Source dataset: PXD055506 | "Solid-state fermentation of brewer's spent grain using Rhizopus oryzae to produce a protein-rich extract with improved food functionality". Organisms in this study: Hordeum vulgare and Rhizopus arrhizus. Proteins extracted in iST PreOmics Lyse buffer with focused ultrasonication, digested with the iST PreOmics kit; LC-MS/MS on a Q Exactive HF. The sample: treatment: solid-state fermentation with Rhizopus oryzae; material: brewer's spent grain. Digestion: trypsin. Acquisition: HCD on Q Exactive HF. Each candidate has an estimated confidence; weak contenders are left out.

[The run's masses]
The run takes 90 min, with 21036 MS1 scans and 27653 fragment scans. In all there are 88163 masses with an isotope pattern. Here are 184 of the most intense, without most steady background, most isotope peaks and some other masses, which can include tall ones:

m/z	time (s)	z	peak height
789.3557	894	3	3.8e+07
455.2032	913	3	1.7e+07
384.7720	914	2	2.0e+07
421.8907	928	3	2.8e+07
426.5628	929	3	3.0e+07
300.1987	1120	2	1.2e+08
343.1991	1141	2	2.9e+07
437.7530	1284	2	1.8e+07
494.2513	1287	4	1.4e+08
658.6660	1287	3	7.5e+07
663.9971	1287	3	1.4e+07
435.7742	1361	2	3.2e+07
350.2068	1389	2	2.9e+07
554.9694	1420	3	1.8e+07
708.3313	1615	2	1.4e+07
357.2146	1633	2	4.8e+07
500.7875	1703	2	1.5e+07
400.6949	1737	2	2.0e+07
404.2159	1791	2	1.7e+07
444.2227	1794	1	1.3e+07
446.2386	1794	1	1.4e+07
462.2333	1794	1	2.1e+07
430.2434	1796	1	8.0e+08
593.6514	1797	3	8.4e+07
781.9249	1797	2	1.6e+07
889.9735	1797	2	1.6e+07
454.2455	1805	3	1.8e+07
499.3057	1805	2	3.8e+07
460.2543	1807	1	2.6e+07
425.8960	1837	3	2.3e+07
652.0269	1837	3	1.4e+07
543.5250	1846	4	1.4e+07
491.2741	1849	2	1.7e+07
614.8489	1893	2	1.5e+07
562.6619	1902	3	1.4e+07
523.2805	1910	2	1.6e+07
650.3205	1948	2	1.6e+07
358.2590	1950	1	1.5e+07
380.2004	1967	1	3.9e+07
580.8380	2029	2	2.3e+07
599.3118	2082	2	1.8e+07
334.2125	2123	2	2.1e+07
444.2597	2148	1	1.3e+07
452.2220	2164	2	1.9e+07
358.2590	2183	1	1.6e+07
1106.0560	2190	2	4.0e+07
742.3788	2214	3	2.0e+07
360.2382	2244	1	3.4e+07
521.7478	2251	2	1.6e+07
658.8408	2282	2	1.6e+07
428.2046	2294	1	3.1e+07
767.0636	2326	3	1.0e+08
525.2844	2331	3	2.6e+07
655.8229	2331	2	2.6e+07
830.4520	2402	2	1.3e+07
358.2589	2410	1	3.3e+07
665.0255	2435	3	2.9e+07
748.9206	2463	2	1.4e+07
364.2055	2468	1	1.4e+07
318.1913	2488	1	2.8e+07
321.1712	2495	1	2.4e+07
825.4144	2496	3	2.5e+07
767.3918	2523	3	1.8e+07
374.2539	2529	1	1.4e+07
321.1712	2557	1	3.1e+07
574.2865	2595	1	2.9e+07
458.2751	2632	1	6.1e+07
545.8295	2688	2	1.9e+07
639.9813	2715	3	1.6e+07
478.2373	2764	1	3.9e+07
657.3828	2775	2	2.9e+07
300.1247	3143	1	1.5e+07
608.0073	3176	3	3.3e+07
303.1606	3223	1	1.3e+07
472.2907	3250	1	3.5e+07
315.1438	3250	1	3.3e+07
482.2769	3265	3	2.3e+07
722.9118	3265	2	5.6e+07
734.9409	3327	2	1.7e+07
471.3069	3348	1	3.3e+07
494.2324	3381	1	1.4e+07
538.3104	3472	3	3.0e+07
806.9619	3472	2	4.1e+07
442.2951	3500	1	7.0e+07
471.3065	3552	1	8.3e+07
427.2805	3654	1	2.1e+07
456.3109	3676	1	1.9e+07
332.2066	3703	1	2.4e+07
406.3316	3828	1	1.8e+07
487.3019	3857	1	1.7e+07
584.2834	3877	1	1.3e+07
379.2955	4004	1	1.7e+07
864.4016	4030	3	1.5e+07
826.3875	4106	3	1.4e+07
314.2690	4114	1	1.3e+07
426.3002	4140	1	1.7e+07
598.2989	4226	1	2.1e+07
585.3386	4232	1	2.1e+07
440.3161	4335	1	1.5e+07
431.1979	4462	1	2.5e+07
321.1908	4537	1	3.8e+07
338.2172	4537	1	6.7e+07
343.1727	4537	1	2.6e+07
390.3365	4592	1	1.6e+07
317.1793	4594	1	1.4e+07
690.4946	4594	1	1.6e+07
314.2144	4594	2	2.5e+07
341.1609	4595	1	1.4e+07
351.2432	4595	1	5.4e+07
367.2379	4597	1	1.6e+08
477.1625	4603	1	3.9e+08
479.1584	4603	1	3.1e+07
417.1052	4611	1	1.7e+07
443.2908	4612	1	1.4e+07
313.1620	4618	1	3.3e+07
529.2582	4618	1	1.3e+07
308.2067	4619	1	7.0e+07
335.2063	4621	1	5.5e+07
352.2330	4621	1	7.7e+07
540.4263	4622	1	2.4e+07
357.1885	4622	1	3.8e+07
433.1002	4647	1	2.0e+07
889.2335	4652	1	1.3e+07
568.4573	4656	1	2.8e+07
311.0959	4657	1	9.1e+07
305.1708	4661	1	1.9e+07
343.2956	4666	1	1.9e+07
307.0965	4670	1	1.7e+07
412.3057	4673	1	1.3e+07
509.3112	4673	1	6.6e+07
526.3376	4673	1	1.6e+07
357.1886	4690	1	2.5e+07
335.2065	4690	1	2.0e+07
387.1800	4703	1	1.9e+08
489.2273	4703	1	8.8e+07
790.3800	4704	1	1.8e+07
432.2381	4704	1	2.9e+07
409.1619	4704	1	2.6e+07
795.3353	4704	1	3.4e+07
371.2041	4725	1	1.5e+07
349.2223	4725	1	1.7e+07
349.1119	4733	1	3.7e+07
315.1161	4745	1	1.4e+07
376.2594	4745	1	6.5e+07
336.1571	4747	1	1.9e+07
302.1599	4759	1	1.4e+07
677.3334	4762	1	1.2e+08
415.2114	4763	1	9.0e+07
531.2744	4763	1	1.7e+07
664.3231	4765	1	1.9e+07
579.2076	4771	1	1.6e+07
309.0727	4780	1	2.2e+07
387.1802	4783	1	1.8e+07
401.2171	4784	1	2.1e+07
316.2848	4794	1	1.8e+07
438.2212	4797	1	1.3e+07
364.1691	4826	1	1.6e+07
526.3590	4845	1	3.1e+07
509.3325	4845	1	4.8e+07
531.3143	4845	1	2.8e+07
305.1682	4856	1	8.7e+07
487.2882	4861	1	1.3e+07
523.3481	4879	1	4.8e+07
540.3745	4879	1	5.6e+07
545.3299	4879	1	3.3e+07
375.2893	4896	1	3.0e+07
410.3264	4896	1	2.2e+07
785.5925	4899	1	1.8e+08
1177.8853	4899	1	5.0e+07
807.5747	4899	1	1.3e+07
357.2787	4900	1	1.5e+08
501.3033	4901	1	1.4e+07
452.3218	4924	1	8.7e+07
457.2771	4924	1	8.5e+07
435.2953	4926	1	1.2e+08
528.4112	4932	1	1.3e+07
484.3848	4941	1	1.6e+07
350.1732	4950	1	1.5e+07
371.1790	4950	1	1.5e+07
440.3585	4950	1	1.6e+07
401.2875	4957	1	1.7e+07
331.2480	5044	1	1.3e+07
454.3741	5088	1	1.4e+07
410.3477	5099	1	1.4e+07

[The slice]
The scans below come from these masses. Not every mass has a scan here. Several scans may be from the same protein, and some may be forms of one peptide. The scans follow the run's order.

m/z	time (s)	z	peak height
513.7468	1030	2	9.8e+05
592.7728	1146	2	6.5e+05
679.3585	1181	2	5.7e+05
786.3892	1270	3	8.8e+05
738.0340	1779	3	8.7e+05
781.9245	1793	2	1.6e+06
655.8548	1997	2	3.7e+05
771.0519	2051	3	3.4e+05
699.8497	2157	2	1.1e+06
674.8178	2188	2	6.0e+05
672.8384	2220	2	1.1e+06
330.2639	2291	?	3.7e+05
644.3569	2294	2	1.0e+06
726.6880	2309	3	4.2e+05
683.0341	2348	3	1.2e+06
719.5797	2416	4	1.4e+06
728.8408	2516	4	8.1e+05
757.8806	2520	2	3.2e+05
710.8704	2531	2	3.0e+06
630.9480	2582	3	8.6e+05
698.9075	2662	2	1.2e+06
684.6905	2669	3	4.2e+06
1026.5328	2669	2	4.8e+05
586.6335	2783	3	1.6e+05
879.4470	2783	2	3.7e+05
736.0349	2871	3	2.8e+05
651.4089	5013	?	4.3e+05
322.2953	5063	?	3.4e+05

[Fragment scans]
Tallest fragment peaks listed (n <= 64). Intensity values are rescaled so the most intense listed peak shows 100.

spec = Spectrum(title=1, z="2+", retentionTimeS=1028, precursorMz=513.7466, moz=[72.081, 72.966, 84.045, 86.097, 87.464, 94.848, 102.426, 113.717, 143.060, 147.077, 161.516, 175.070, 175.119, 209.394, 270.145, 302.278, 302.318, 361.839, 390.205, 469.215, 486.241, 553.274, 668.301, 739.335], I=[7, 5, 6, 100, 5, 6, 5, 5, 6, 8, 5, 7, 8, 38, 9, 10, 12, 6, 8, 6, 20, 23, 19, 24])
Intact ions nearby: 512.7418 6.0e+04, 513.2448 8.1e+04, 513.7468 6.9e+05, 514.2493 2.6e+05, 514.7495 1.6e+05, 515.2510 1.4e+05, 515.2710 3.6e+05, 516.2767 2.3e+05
Peak identities:
- 175.119: y1 +R
- 390.205: y3 +SQ
- 553.274: y4 +Y
- 668.301: y5 +D
- 739.335: y6 +A
- 175.070: b2 +SS
- 270.145: b3-H2O
- 147.077: a2
- 84.045: immonium Q-NH3
- 86.097: immonium L/I
ID: SSIADYSQR (99%)
From: Aconitate hydratase, mitochondrial (G6F51_008759, A0A9P6Y5N8)

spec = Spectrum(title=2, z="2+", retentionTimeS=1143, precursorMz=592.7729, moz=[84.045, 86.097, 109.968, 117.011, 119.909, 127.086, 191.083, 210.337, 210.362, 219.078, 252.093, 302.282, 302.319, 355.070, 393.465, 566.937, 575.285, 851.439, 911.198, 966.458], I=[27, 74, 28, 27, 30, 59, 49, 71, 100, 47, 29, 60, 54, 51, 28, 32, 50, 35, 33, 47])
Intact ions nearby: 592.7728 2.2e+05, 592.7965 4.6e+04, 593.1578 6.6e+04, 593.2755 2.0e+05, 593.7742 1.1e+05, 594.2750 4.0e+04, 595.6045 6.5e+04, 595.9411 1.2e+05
Peak identities:
- 575.285: y5
- 851.439: y7 +YL
- 966.458: y8 +D
- 219.078: b2 +M(+15.99)A
- 191.083: a2
- 86.097: immonium L/I
ID: M(+15.99)ADYLNATNR (90%)
From: Aconitate hydratase, mitochondrial (G6F51_008759, A0A9P6Y5N8)

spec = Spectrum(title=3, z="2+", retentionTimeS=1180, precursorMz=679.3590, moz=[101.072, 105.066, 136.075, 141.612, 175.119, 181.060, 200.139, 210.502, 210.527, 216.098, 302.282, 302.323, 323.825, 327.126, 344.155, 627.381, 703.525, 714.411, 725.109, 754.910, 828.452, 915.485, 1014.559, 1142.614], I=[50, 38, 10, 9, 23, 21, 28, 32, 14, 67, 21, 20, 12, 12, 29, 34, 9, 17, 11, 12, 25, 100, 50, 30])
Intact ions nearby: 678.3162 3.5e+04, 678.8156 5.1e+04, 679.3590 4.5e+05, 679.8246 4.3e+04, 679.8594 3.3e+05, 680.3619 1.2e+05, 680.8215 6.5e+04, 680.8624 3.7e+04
Peak identities:
- 175.119: y1 +R
- 627.381: y5
- 714.411: y6 +S
- 828.452: y7 +N
- 915.485: y8 +S
- 1014.559: y9 +V
- 1142.614: y10 +Q
- 216.098: b2 +SQ
- 344.155: b3 +Q
- 327.126: b3-NH3
- 101.072: immonium Q
ID: SQQVSNSPEIIR (99%)
From: Acetyl-CoA hydrolase (G6F51_008921, A0A9P7C7S5)

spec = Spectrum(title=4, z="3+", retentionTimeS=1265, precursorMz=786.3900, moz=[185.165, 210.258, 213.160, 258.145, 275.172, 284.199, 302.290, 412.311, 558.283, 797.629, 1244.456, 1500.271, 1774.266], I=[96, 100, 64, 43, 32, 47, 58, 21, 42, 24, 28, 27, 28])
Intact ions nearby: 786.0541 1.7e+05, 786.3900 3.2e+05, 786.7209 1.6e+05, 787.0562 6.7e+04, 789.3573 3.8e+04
Peak identities:
- 275.172: y2 +QK
- 558.283: y5 +PAD
- 213.160: b2 +VI
- 284.199: b3 +A
- 258.145: y2-NH3
- 185.165: a2
ID: VIAVVESDRPDM(+15.99)TGPNTPADQK with an M+1 precursor (60%)
From: Acetyl-CoA hydrolase (G6F51_008921, A0A9P7C7S5), if the peptide is right

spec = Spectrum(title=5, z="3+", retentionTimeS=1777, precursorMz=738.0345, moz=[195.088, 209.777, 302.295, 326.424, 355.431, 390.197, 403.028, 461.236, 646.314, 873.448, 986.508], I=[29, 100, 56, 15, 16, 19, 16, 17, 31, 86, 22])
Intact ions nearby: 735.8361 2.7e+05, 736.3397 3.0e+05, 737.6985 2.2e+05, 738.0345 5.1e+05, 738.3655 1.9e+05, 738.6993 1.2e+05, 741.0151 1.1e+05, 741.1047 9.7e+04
Peak identities:
- 390.197: y3 +NEK
- 461.236: y4 +A
- 646.314: y6 +NA
- 873.448: y9 +GAV
- 195.088: b2 +GH
ID: GHLDNISNNM(+15.99)LIGAVNAANEK with an M+1 precursor (90%)
From: Aconitate hydratase, mitochondrial (G6F51_006343, A0A9P6YB70)

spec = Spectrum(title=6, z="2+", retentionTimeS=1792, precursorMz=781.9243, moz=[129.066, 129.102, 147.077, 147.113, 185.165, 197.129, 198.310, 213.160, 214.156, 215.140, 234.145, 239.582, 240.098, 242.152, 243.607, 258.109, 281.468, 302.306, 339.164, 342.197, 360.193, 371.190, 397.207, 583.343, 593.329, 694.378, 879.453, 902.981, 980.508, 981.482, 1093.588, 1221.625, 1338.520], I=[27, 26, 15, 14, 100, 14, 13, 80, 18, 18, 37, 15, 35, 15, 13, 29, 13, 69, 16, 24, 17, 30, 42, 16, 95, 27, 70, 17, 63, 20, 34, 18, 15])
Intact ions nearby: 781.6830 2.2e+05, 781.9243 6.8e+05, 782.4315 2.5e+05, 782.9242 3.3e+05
Peak identities:
- 147.113: y1 +K
- 234.145: y2 +S
- 397.207: y3 +Y
- 593.329: y5 +PV
- 694.378: y6 +T
- 879.453: y8 +GQ
- 980.508: y9 +T
- 1093.588: y10 +L
- 213.160: b2 +VL
- 342.197: b3 +E
- 583.343: b5 +QL
- 129.102: y1-H2O
- 185.165: a2
- 197.129: int. PV
- 215.140: int. LT
- 240.098: int. EQ-H2O
- 258.109: int. EQ
- 360.193: int. PVY
- 371.190: int. LEQ
ID: VLEQLTGQTPVYSK (99%)
From: 40S ribosomal protein S8 (G6F64_008463, A0A9P7BQ98)

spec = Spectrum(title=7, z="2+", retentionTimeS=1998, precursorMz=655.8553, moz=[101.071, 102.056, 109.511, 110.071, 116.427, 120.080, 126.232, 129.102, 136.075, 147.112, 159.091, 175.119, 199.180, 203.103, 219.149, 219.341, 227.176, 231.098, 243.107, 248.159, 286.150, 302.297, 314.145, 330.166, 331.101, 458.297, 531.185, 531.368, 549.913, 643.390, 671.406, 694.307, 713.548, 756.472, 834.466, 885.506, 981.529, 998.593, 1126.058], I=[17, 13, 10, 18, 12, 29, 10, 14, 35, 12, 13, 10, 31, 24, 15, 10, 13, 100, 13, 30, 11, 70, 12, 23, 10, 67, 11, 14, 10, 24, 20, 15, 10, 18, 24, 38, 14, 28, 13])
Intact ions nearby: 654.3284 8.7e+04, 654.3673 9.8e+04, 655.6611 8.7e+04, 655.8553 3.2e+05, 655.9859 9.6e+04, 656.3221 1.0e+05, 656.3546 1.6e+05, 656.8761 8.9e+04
Peak identities:
- 147.112: y1 +K
- 248.159: y2 +T
- 458.297: y4 +PI
- 671.406: y7 +GGV
- 834.466: y8 +Y
- 981.529: y9 +F
- 231.098: b2 +TE
- 330.166: b3 +V
- 129.102: y1-H2O
- 203.103: a2
- 102.056: immonium E
- 120.080: immonium F
- 136.075: immonium Y
ID: TEVFYGGVPITK (99%)
From: ATP-dependent RNA helicase SUB2 (G6F64_011880, A0A9P6WYN8)

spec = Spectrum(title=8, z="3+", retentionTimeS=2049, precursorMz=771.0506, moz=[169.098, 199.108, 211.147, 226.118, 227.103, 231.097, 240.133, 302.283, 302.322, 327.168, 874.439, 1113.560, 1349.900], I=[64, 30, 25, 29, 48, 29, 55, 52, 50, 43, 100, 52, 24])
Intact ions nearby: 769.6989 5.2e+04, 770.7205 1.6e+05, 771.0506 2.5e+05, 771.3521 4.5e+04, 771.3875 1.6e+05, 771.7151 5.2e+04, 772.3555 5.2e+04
Peak identities:
- 874.439: y8
- 1113.560: y11 +PAA
- 231.097: b2 +TE
- 240.133: int. PAA
- 327.168: int. PAAS
ID: TESVEVPAASPEPAAPIDSSIDK with an M+1 precursor (60%)
From: Inorganic pyrophosphatase (G6F51_011854, A0A9P6XYC4), if the peptide is right

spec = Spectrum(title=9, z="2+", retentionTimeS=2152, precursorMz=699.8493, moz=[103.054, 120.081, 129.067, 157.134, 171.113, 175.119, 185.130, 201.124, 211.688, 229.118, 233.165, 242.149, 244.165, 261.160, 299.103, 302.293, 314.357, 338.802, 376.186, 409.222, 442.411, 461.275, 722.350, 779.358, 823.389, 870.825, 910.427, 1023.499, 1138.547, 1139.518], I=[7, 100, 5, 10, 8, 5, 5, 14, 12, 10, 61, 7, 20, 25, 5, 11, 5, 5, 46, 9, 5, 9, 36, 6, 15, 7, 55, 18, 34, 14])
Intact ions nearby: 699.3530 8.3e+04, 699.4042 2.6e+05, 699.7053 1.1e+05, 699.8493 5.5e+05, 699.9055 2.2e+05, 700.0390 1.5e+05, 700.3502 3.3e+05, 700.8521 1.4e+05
Peak identities:
- 175.119: y1 +R
- 409.222: y3 +AY
- 722.350: y6 +PSE
- 823.389: y7 +T
- 910.427: y8 +S
- 1023.499: y9 +I
- 1138.547: y10 +D
- 261.160: b2 +FL
- 376.186: b3 +D
- 233.165: a2
- 201.124: int. IS
- 229.118: int. LD
- 120.081: immonium F
ID: FLDISTPSEAYR (99%)
From: NAD-specific glutamate dehydrogenase (G6F51_009878, A0A9P6Y3G0)

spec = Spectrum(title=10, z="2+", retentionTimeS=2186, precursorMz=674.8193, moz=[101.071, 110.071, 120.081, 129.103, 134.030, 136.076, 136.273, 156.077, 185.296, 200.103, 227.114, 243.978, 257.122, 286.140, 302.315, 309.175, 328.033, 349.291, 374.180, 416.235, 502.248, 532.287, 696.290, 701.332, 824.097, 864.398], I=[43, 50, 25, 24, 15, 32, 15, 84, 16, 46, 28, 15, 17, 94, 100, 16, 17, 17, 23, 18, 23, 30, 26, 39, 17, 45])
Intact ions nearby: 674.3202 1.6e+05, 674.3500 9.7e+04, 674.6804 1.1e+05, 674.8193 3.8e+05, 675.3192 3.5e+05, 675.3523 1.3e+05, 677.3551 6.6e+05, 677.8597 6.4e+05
Peak identities:
- 156.077: y1 +H
- 227.114: y2 +A
- 374.180: y3 +F
- 502.248: y4 +Q
- 701.332: y6 +AQ
- 864.398: y7 +Y
- 286.140: b3 +GDI
- 200.103: int. AQ
- 257.122: int. QQ
- 101.071: immonium Q
- 110.071: immonium H
- 120.081: immonium F
- 136.076: immonium Y
ID: GDIAQYAQQFAH (99%)
From: Aconitate hydratase, mitochondrial (G6F51_006343, A0A9P6YB70)

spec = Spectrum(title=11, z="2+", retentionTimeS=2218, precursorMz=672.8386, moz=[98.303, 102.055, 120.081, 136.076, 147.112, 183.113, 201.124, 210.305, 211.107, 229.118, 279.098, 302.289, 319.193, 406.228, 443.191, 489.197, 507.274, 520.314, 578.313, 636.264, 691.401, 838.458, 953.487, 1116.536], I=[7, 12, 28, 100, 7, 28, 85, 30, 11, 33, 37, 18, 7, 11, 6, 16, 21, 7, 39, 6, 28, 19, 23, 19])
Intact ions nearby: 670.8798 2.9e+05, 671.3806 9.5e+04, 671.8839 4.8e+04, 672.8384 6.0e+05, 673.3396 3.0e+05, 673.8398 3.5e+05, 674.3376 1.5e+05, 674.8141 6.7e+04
Peak identities:
- 147.112: y1 +K
- 319.193: y3 +TA
- 406.228: y4 +S
- 507.274: y5 +T
- 578.313: y6 +A
- 691.401: y7 +L
- 838.458: y8 +F
- 953.487: y9 +D
- 1116.536: y10 +Y
- 229.118: b2 +EV
- 211.107: b2-H2O
- 489.197: b4-H2O
- 636.264: b5-H2O
- 102.055: a1
- 201.124: a2
- 279.098: int. YD
- 120.081: immonium F
- 136.076: immonium Y
ID: EVYDFLATSTAK (99%)
From: Aconitate hydratase, mitochondrial (G6F51_008759, A0A9P6Y5N8)

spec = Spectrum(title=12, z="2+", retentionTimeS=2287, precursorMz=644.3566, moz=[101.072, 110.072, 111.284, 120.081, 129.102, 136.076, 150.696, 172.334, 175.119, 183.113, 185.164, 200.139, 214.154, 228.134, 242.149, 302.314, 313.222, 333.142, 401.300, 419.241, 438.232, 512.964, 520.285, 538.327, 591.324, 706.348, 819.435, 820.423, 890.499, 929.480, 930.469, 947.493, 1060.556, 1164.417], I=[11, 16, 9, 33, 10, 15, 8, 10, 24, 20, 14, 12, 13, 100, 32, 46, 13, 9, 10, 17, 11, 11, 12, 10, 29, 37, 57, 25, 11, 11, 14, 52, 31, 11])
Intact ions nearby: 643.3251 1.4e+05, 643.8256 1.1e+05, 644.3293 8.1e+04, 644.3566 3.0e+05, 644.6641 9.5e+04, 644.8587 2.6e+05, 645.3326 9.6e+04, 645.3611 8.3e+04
Peak identities:
- 175.119: y1 +R
- 419.241: y3 +PF
- 520.285: y4 +T
- 591.324: y5 +A
- 706.348: y6 +D
- 819.435: y7 +I
- 947.493: y8 +Q
- 228.134: b3 +GAV
- 929.480: y8-H2O
- 930.469: y8-NH3
- 101.072: a2
- 200.139: a3
- 214.154: int. IQ-CO
- 242.149: int. IQ
- 120.081: immonium F
ID: GAVIQIDATPFR (99%)
From: 40S ribosomal protein S8 (G6F64_008463, A0A9P7BQ98)

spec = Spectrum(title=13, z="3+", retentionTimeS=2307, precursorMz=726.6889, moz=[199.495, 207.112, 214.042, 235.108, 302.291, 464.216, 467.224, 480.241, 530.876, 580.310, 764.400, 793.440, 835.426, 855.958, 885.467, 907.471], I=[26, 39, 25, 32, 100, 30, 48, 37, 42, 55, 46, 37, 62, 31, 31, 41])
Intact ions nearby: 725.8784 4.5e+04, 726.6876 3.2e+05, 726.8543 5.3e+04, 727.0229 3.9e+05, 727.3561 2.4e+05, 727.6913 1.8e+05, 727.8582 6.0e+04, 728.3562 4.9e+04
Peak identities:
- 480.241: y4
- 764.400: y7 +ANV
- 835.426: y8 +A
- 467.224: b4
- 580.310: b5 +L
- 907.471: b8 +VNN
- 207.112: int. YA-CO
- 235.108: int. YA
ID: DTLHLVNNESGYAANVFADK (90%)
From: NAD-specific glutamate dehydrogenase (G6F51_009878, A0A9P6Y3G0)

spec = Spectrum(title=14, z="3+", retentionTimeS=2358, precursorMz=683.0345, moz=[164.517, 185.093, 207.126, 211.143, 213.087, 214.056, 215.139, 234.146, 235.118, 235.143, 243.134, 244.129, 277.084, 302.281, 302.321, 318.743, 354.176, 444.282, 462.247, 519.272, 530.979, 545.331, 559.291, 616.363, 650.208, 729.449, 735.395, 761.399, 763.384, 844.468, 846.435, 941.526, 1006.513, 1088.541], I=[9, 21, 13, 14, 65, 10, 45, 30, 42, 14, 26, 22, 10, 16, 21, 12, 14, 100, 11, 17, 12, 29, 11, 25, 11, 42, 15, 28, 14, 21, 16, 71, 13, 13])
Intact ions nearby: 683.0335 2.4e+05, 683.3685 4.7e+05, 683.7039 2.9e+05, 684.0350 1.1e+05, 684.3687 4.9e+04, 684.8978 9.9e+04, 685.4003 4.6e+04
Peak identities:
- 234.146: y2 +SK
- 444.282: y4 +PL
- 545.331: y5 +T
- 616.363: y6 +A
- 729.449: y7 +L
- 844.468: y8 +D
- 941.526: y9 +P
- 243.134: b2 +LE
- 761.399: b7
- 1088.541: b10-H2O
- 215.139: a2
- 185.093: int. PD-CO
- 207.126: int. PH-CO
- 211.143: int. PL
- 213.087: int. PD
- 235.118: int. PH
- 462.247: int. PHIN
ID: LEPHINGPFTPDLATPLSK (98%)
From: Aconitate hydratase, mitochondrial (G6F51_006343, A0A9P6YB70)

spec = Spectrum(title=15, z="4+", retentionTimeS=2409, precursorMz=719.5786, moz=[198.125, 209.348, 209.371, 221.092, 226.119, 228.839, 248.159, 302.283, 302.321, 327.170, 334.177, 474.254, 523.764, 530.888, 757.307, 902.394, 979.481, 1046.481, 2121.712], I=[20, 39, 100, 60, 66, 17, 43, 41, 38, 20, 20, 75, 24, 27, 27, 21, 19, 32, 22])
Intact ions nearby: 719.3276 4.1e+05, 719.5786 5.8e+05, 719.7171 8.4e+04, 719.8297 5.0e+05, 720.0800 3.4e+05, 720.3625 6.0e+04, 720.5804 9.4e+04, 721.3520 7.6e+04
Peak identities:
- 248.159: y2 +TK
- 474.254: y4 +PE
- 1046.481: y9
- 523.764: y9(2+)
- 221.092: b2 +GY
- 334.177: b3 +I
ID: GYIWNYGAFPQTWEDPNHSHPETK with an M+1 precursor (45%); GYIWNYGAFPQTWEDPN(+0.98)HSHPETK (10%)
Either deamidation, or the instrument picked a heavier isotope.
From: Inorganic pyrophosphatase (G6F51_011854, A0A9P6XYC4), if the peptide is right

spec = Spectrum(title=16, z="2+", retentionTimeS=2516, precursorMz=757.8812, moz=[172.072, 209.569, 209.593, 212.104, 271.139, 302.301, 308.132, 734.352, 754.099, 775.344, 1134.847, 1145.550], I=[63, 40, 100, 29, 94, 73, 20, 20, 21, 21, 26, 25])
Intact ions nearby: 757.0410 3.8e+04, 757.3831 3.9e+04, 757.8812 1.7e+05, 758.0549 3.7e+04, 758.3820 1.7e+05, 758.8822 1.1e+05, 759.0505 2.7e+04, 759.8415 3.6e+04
Peak identities:
- 1145.550: y9
- 172.072: b2 +NG
- 271.139: b3 +V
ID: NGVVPEFYEAYVK (90%)
From: NAD-specific glutamate dehydrogenase (G6F51_009878, A0A9P6Y3G0)

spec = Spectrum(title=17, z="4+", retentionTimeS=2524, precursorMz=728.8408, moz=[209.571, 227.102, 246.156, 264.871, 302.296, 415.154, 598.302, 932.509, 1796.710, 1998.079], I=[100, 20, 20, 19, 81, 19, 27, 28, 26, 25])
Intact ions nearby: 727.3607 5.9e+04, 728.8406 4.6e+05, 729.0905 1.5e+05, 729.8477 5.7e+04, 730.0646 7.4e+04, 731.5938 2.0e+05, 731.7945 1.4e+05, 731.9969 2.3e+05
Peak identities:
- 246.156: y2 +AR
- 598.302: y5 +SQH
- 932.509: b8
ID: KPEILFFGPDEGTAEYM(+15.99)DWASQHAR with an M+1 precursor (60%)
From: NAD-specific glutamate dehydrogenase (G6F51_009878, A0A9P6Y3G0), if the peptide is right

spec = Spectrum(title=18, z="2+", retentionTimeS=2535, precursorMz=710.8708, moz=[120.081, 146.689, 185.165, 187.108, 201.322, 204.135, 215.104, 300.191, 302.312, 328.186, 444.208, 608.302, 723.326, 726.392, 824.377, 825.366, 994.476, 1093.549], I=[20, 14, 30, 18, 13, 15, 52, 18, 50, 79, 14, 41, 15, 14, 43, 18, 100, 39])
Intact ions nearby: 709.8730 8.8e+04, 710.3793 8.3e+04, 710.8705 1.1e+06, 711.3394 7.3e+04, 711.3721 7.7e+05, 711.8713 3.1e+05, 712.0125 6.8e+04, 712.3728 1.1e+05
Peak identities:
- 204.135: y2 +GK
- 608.302: y5 +FQE
- 723.326: y6 +D
- 824.377: y7 +T
- 994.476: y9 +GL
- 1093.549: y10 +V
- 215.104: b2 +VD
- 328.186: b3 +I
- 444.208: y4-NH3
- 187.108: a2
- 300.191: a3
- 120.081: immonium F
ID: VDIVGLTDFQEGK (99%)
From: Aconitate hydratase, mitochondrial (G6F51_006343, A0A9P6YB70)

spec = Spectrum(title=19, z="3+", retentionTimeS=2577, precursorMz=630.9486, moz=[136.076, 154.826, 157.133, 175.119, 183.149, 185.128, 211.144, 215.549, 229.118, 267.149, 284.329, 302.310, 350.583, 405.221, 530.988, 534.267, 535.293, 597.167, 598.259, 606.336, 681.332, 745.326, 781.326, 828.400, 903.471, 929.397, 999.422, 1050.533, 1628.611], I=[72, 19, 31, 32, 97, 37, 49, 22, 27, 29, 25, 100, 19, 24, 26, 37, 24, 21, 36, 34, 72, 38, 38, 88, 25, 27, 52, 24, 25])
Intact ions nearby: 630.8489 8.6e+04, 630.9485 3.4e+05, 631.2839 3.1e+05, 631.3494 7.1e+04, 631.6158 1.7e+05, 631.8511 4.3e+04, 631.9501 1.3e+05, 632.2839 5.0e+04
Peak identities:
- 175.119: y1 +R
- 598.259: y4 +EFM(+15.99)
- 745.326: y5 +F
- 781.326: b7
- 999.422: b9 +FA
- 405.221: y3-CH4SO
- 681.332: y5-CH4SO
- 828.400: y6-CH4SO
- 136.076: immonium Y
ID: YGPHPDNFAFFEFM(+15.99)R (90%)
From: NAD-specific glutamate dehydrogenase (G6F51_009878, A0A9P6Y3G0)

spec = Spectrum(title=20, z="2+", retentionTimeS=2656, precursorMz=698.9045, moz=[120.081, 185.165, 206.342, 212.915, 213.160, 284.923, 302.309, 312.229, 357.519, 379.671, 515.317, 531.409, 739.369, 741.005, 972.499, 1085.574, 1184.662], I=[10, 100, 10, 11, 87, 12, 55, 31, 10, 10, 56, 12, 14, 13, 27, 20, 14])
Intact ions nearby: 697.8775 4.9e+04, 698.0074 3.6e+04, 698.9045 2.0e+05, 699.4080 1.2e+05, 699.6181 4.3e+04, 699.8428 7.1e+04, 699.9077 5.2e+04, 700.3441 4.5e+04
Peak identities:
- 515.317: y5
- 972.499: y9
- 1085.574: y10 +I
- 1184.662: y11 +V
- 213.160: b2 +VI
- 312.229: b3 +V
- 185.165: a2
ID: VIVIDINDPLASK (90%)
From: Inorganic pyrophosphatase (G6F51_011854, A0A9P6XYC4)

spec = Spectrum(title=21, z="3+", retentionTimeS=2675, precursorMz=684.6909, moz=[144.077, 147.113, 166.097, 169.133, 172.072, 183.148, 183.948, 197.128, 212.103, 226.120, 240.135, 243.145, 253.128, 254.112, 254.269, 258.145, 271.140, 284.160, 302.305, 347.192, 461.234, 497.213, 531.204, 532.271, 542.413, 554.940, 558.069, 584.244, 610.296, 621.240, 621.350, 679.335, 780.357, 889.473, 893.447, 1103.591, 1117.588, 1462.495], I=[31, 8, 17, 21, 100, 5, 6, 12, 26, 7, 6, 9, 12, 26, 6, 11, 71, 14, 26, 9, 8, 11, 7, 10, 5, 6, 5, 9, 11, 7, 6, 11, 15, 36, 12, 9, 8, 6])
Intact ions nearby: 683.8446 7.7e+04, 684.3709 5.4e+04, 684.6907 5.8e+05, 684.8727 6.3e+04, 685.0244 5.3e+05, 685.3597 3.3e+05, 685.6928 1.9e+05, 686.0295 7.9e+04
Peak identities:
- 147.113: y1 +K
- 347.192: y3 +AE
- 461.234: y4 +N
- 532.271: y5 +A
- 679.335: y6 +F
- 889.473: y8 +PL
- 1117.588: y10 +DI
- 172.072: b2 +NG
- 271.140: b3 +V
- 258.145: y2-H2O
- 253.128: b3-H2O
- 254.112: b3-NH3
- 144.077: a2
- 243.145: a3
- 169.133: int. VP-CO
- 197.128: int. VP
- 284.160: int. PVS
- 497.213: int. PFHD
- 610.296: int. PFHDI
ID: NGVPVSPFHDIPLFANAEK (99%)
From: Inorganic pyrophosphatase (G6F51_011854, A0A9P6XYC4)

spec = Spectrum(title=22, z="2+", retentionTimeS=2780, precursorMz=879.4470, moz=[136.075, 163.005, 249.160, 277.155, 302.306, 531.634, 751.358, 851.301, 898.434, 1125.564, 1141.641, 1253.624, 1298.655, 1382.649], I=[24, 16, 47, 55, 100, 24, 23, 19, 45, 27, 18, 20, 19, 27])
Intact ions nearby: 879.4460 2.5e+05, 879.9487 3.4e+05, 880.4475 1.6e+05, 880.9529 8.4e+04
Peak identities:
- 898.434: y7
- 1125.564: y9 +NL
- 1253.624: y11 +GA
- 1382.649: y12 +E
- 277.155: b2 +YI
- 249.160: a2
- 136.075: immonium Y
ID: YIVEGANLFFTQEAR (90%)
From: NAD-specific glutamate dehydrogenase (G6F51_009878, A0A9P6Y3G0)

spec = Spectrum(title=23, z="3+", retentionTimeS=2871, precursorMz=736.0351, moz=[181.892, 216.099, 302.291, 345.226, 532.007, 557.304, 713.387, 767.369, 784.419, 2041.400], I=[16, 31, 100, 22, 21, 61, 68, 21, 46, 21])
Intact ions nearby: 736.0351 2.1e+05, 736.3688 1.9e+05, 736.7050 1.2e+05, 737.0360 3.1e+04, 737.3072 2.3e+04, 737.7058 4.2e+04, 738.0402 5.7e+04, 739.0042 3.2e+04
Peak identities:
- 345.226: y3 +VAR
- 557.304: y5 +PD
- 713.387: y7 +GV
- 784.419: y8 +A
- 216.099: b2 +TN
- 767.369: b7-NH3
ID: TNNVQNIFTNEFAGVPDVAR (90%)
From: Aconitate hydratase, mitochondrial (G6F51_008759, A0A9P6Y5N8)

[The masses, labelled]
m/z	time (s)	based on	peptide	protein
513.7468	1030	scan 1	SSIADYSQR	Aconitate hydratase, mitochondrial (A0A9P6Y5N8)
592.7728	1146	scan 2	M(+15.99)ADYLNATNR	Aconitate hydratase, mitochondrial (A0A9P6Y5N8)
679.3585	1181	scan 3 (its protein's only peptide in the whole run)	SQQVSNSPEIIR	Acetyl-CoA hydrolase (A0A9P7C7S5) (rests on one peptide)
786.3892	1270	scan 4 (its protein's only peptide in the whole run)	VIAVVESDRPDM(+15.99)TGPNTPADQK with an M+1 precursor (uncertain)	Acetyl-CoA hydrolase (A0A9P7C7S5), if the peptide is right (rests on one peptide)
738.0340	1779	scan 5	GHLDNISNNM(+15.99)LIGAVNAANEK with an M+1 precursor	Aconitate hydratase, mitochondrial (A0A9P6YB70)
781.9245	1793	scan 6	VLEQLTGQTPVYSK	40S ribosomal protein S8 (A0A9P7BQ98)
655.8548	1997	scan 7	TEVFYGGVPITK	ATP-dependent RNA helicase SUB2 (A0A9P6WYN8)
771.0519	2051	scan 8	TESVEVPAASPEPAAPIDSSIDK with an M+1 precursor (uncertain)	Inorganic pyrophosphatase (A0A9P6XYC4), if the peptide is right
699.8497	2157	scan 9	FLDISTPSEAYR	NAD-specific glutamate dehydrogenase (A0A9P6Y3G0)
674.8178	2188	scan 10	GDIAQYAQQFAH	Aconitate hydratase, mitochondrial (A0A9P6YB70)
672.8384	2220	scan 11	EVYDFLATSTAK	Aconitate hydratase, mitochondrial (A0A9P6Y5N8)
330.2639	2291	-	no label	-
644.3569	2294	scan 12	GAVIQIDATPFR	40S ribosomal protein S8 (A0A9P7BQ98)
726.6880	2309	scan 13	DTLHLVNNESGYAANVFADK	NAD-specific glutamate dehydrogenase (A0A9P6Y3G0)
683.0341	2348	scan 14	LEPHINGPFTPDLATPLSK	Aconitate hydratase, mitochondrial (A0A9P6YB70)
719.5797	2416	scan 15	GYIWNYGAFPQTWEDPNHSHPETK with an M+1 precursor (only a guess)	Inorganic pyrophosphatase (A0A9P6XYC4), if the peptide is right
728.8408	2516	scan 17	KPEILFFGPDEGTAEYM(+15.99)DWASQHAR with an M+1 precursor (uncertain)	NAD-specific glutamate dehydrogenase (A0A9P6Y3G0), if the peptide is right
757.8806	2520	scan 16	NGVVPEFYEAYVK	NAD-specific glutamate dehydrogenase (A0A9P6Y3G0)
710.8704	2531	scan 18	VDIVGLTDFQEGK	Aconitate hydratase, mitochondrial (A0A9P6YB70)
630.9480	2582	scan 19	YGPHPDNFAFFEFM(+15.99)R	NAD-specific glutamate dehydrogenase (A0A9P6Y3G0)
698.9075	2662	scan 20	VIVIDINDPLASK	Inorganic pyrophosphatase (A0A9P6XYC4)
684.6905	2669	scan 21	NGVPVSPFHDIPLFANAEK	Inorganic pyrophosphatase (A0A9P6XYC4)
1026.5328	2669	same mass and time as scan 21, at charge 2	NGVPVSPFHDIPLFANAEK	Inorganic pyrophosphatase (A0A9P6XYC4)
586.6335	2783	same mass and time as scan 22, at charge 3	YIVEGANLFFTQEAR	NAD-specific glutamate dehydrogenase (A0A9P6Y3G0)
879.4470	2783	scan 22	YIVEGANLFFTQEAR	NAD-specific glutamate dehydrogenase (A0A9P6Y3G0)
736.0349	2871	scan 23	TNNVQNIFTNEFAGVPDVAR	Aconitate hydratase, mitochondrial (A0A9P6Y5N8)
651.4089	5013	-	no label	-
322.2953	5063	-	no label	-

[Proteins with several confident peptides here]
- Scans 1, 2, 11 and 23: 4 peptides of Aconitate hydratase, mitochondrial (G6F51_008759, A0A9P6Y5N8). These scans cover residues 145-156, 299-317 and 625-644 of its 777 residues.
- Scans 5, 10, 14 and 18: 4 peptides of Aconitate hydratase, mitochondrial (G6F51_006343, A0A9P6YB70). These scans cover residues 320-331, 352-370, 615-635 and 731-743 of its 786 residues.
- Scans 6 and 12: 2 peptides of 40S ribosomal protein S8 (G6F64_008463, A0A9P7BQ98). These scans cover residues 99-110 and 237-250 of its 376 residues.
- Scans 9, 13, 16, 19 and 22: 5 peptides of NAD-specific glutamate dehydrogenase (G6F51_009878, A0A9P6Y3G0). These scans cover residues 3-22, 130-141, 812-826, 873-885 and 989-1003 of its 1006 residues. Scan 17 may belong here too.
- Scans 20 and 21: 2 peptides of Inorganic pyrophosphatase (G6F51_011854, A0A9P6XYC4). These scans cover residues 24-42 and 157-169 of its 286 residues. Scans 8 and 15 may belong here too.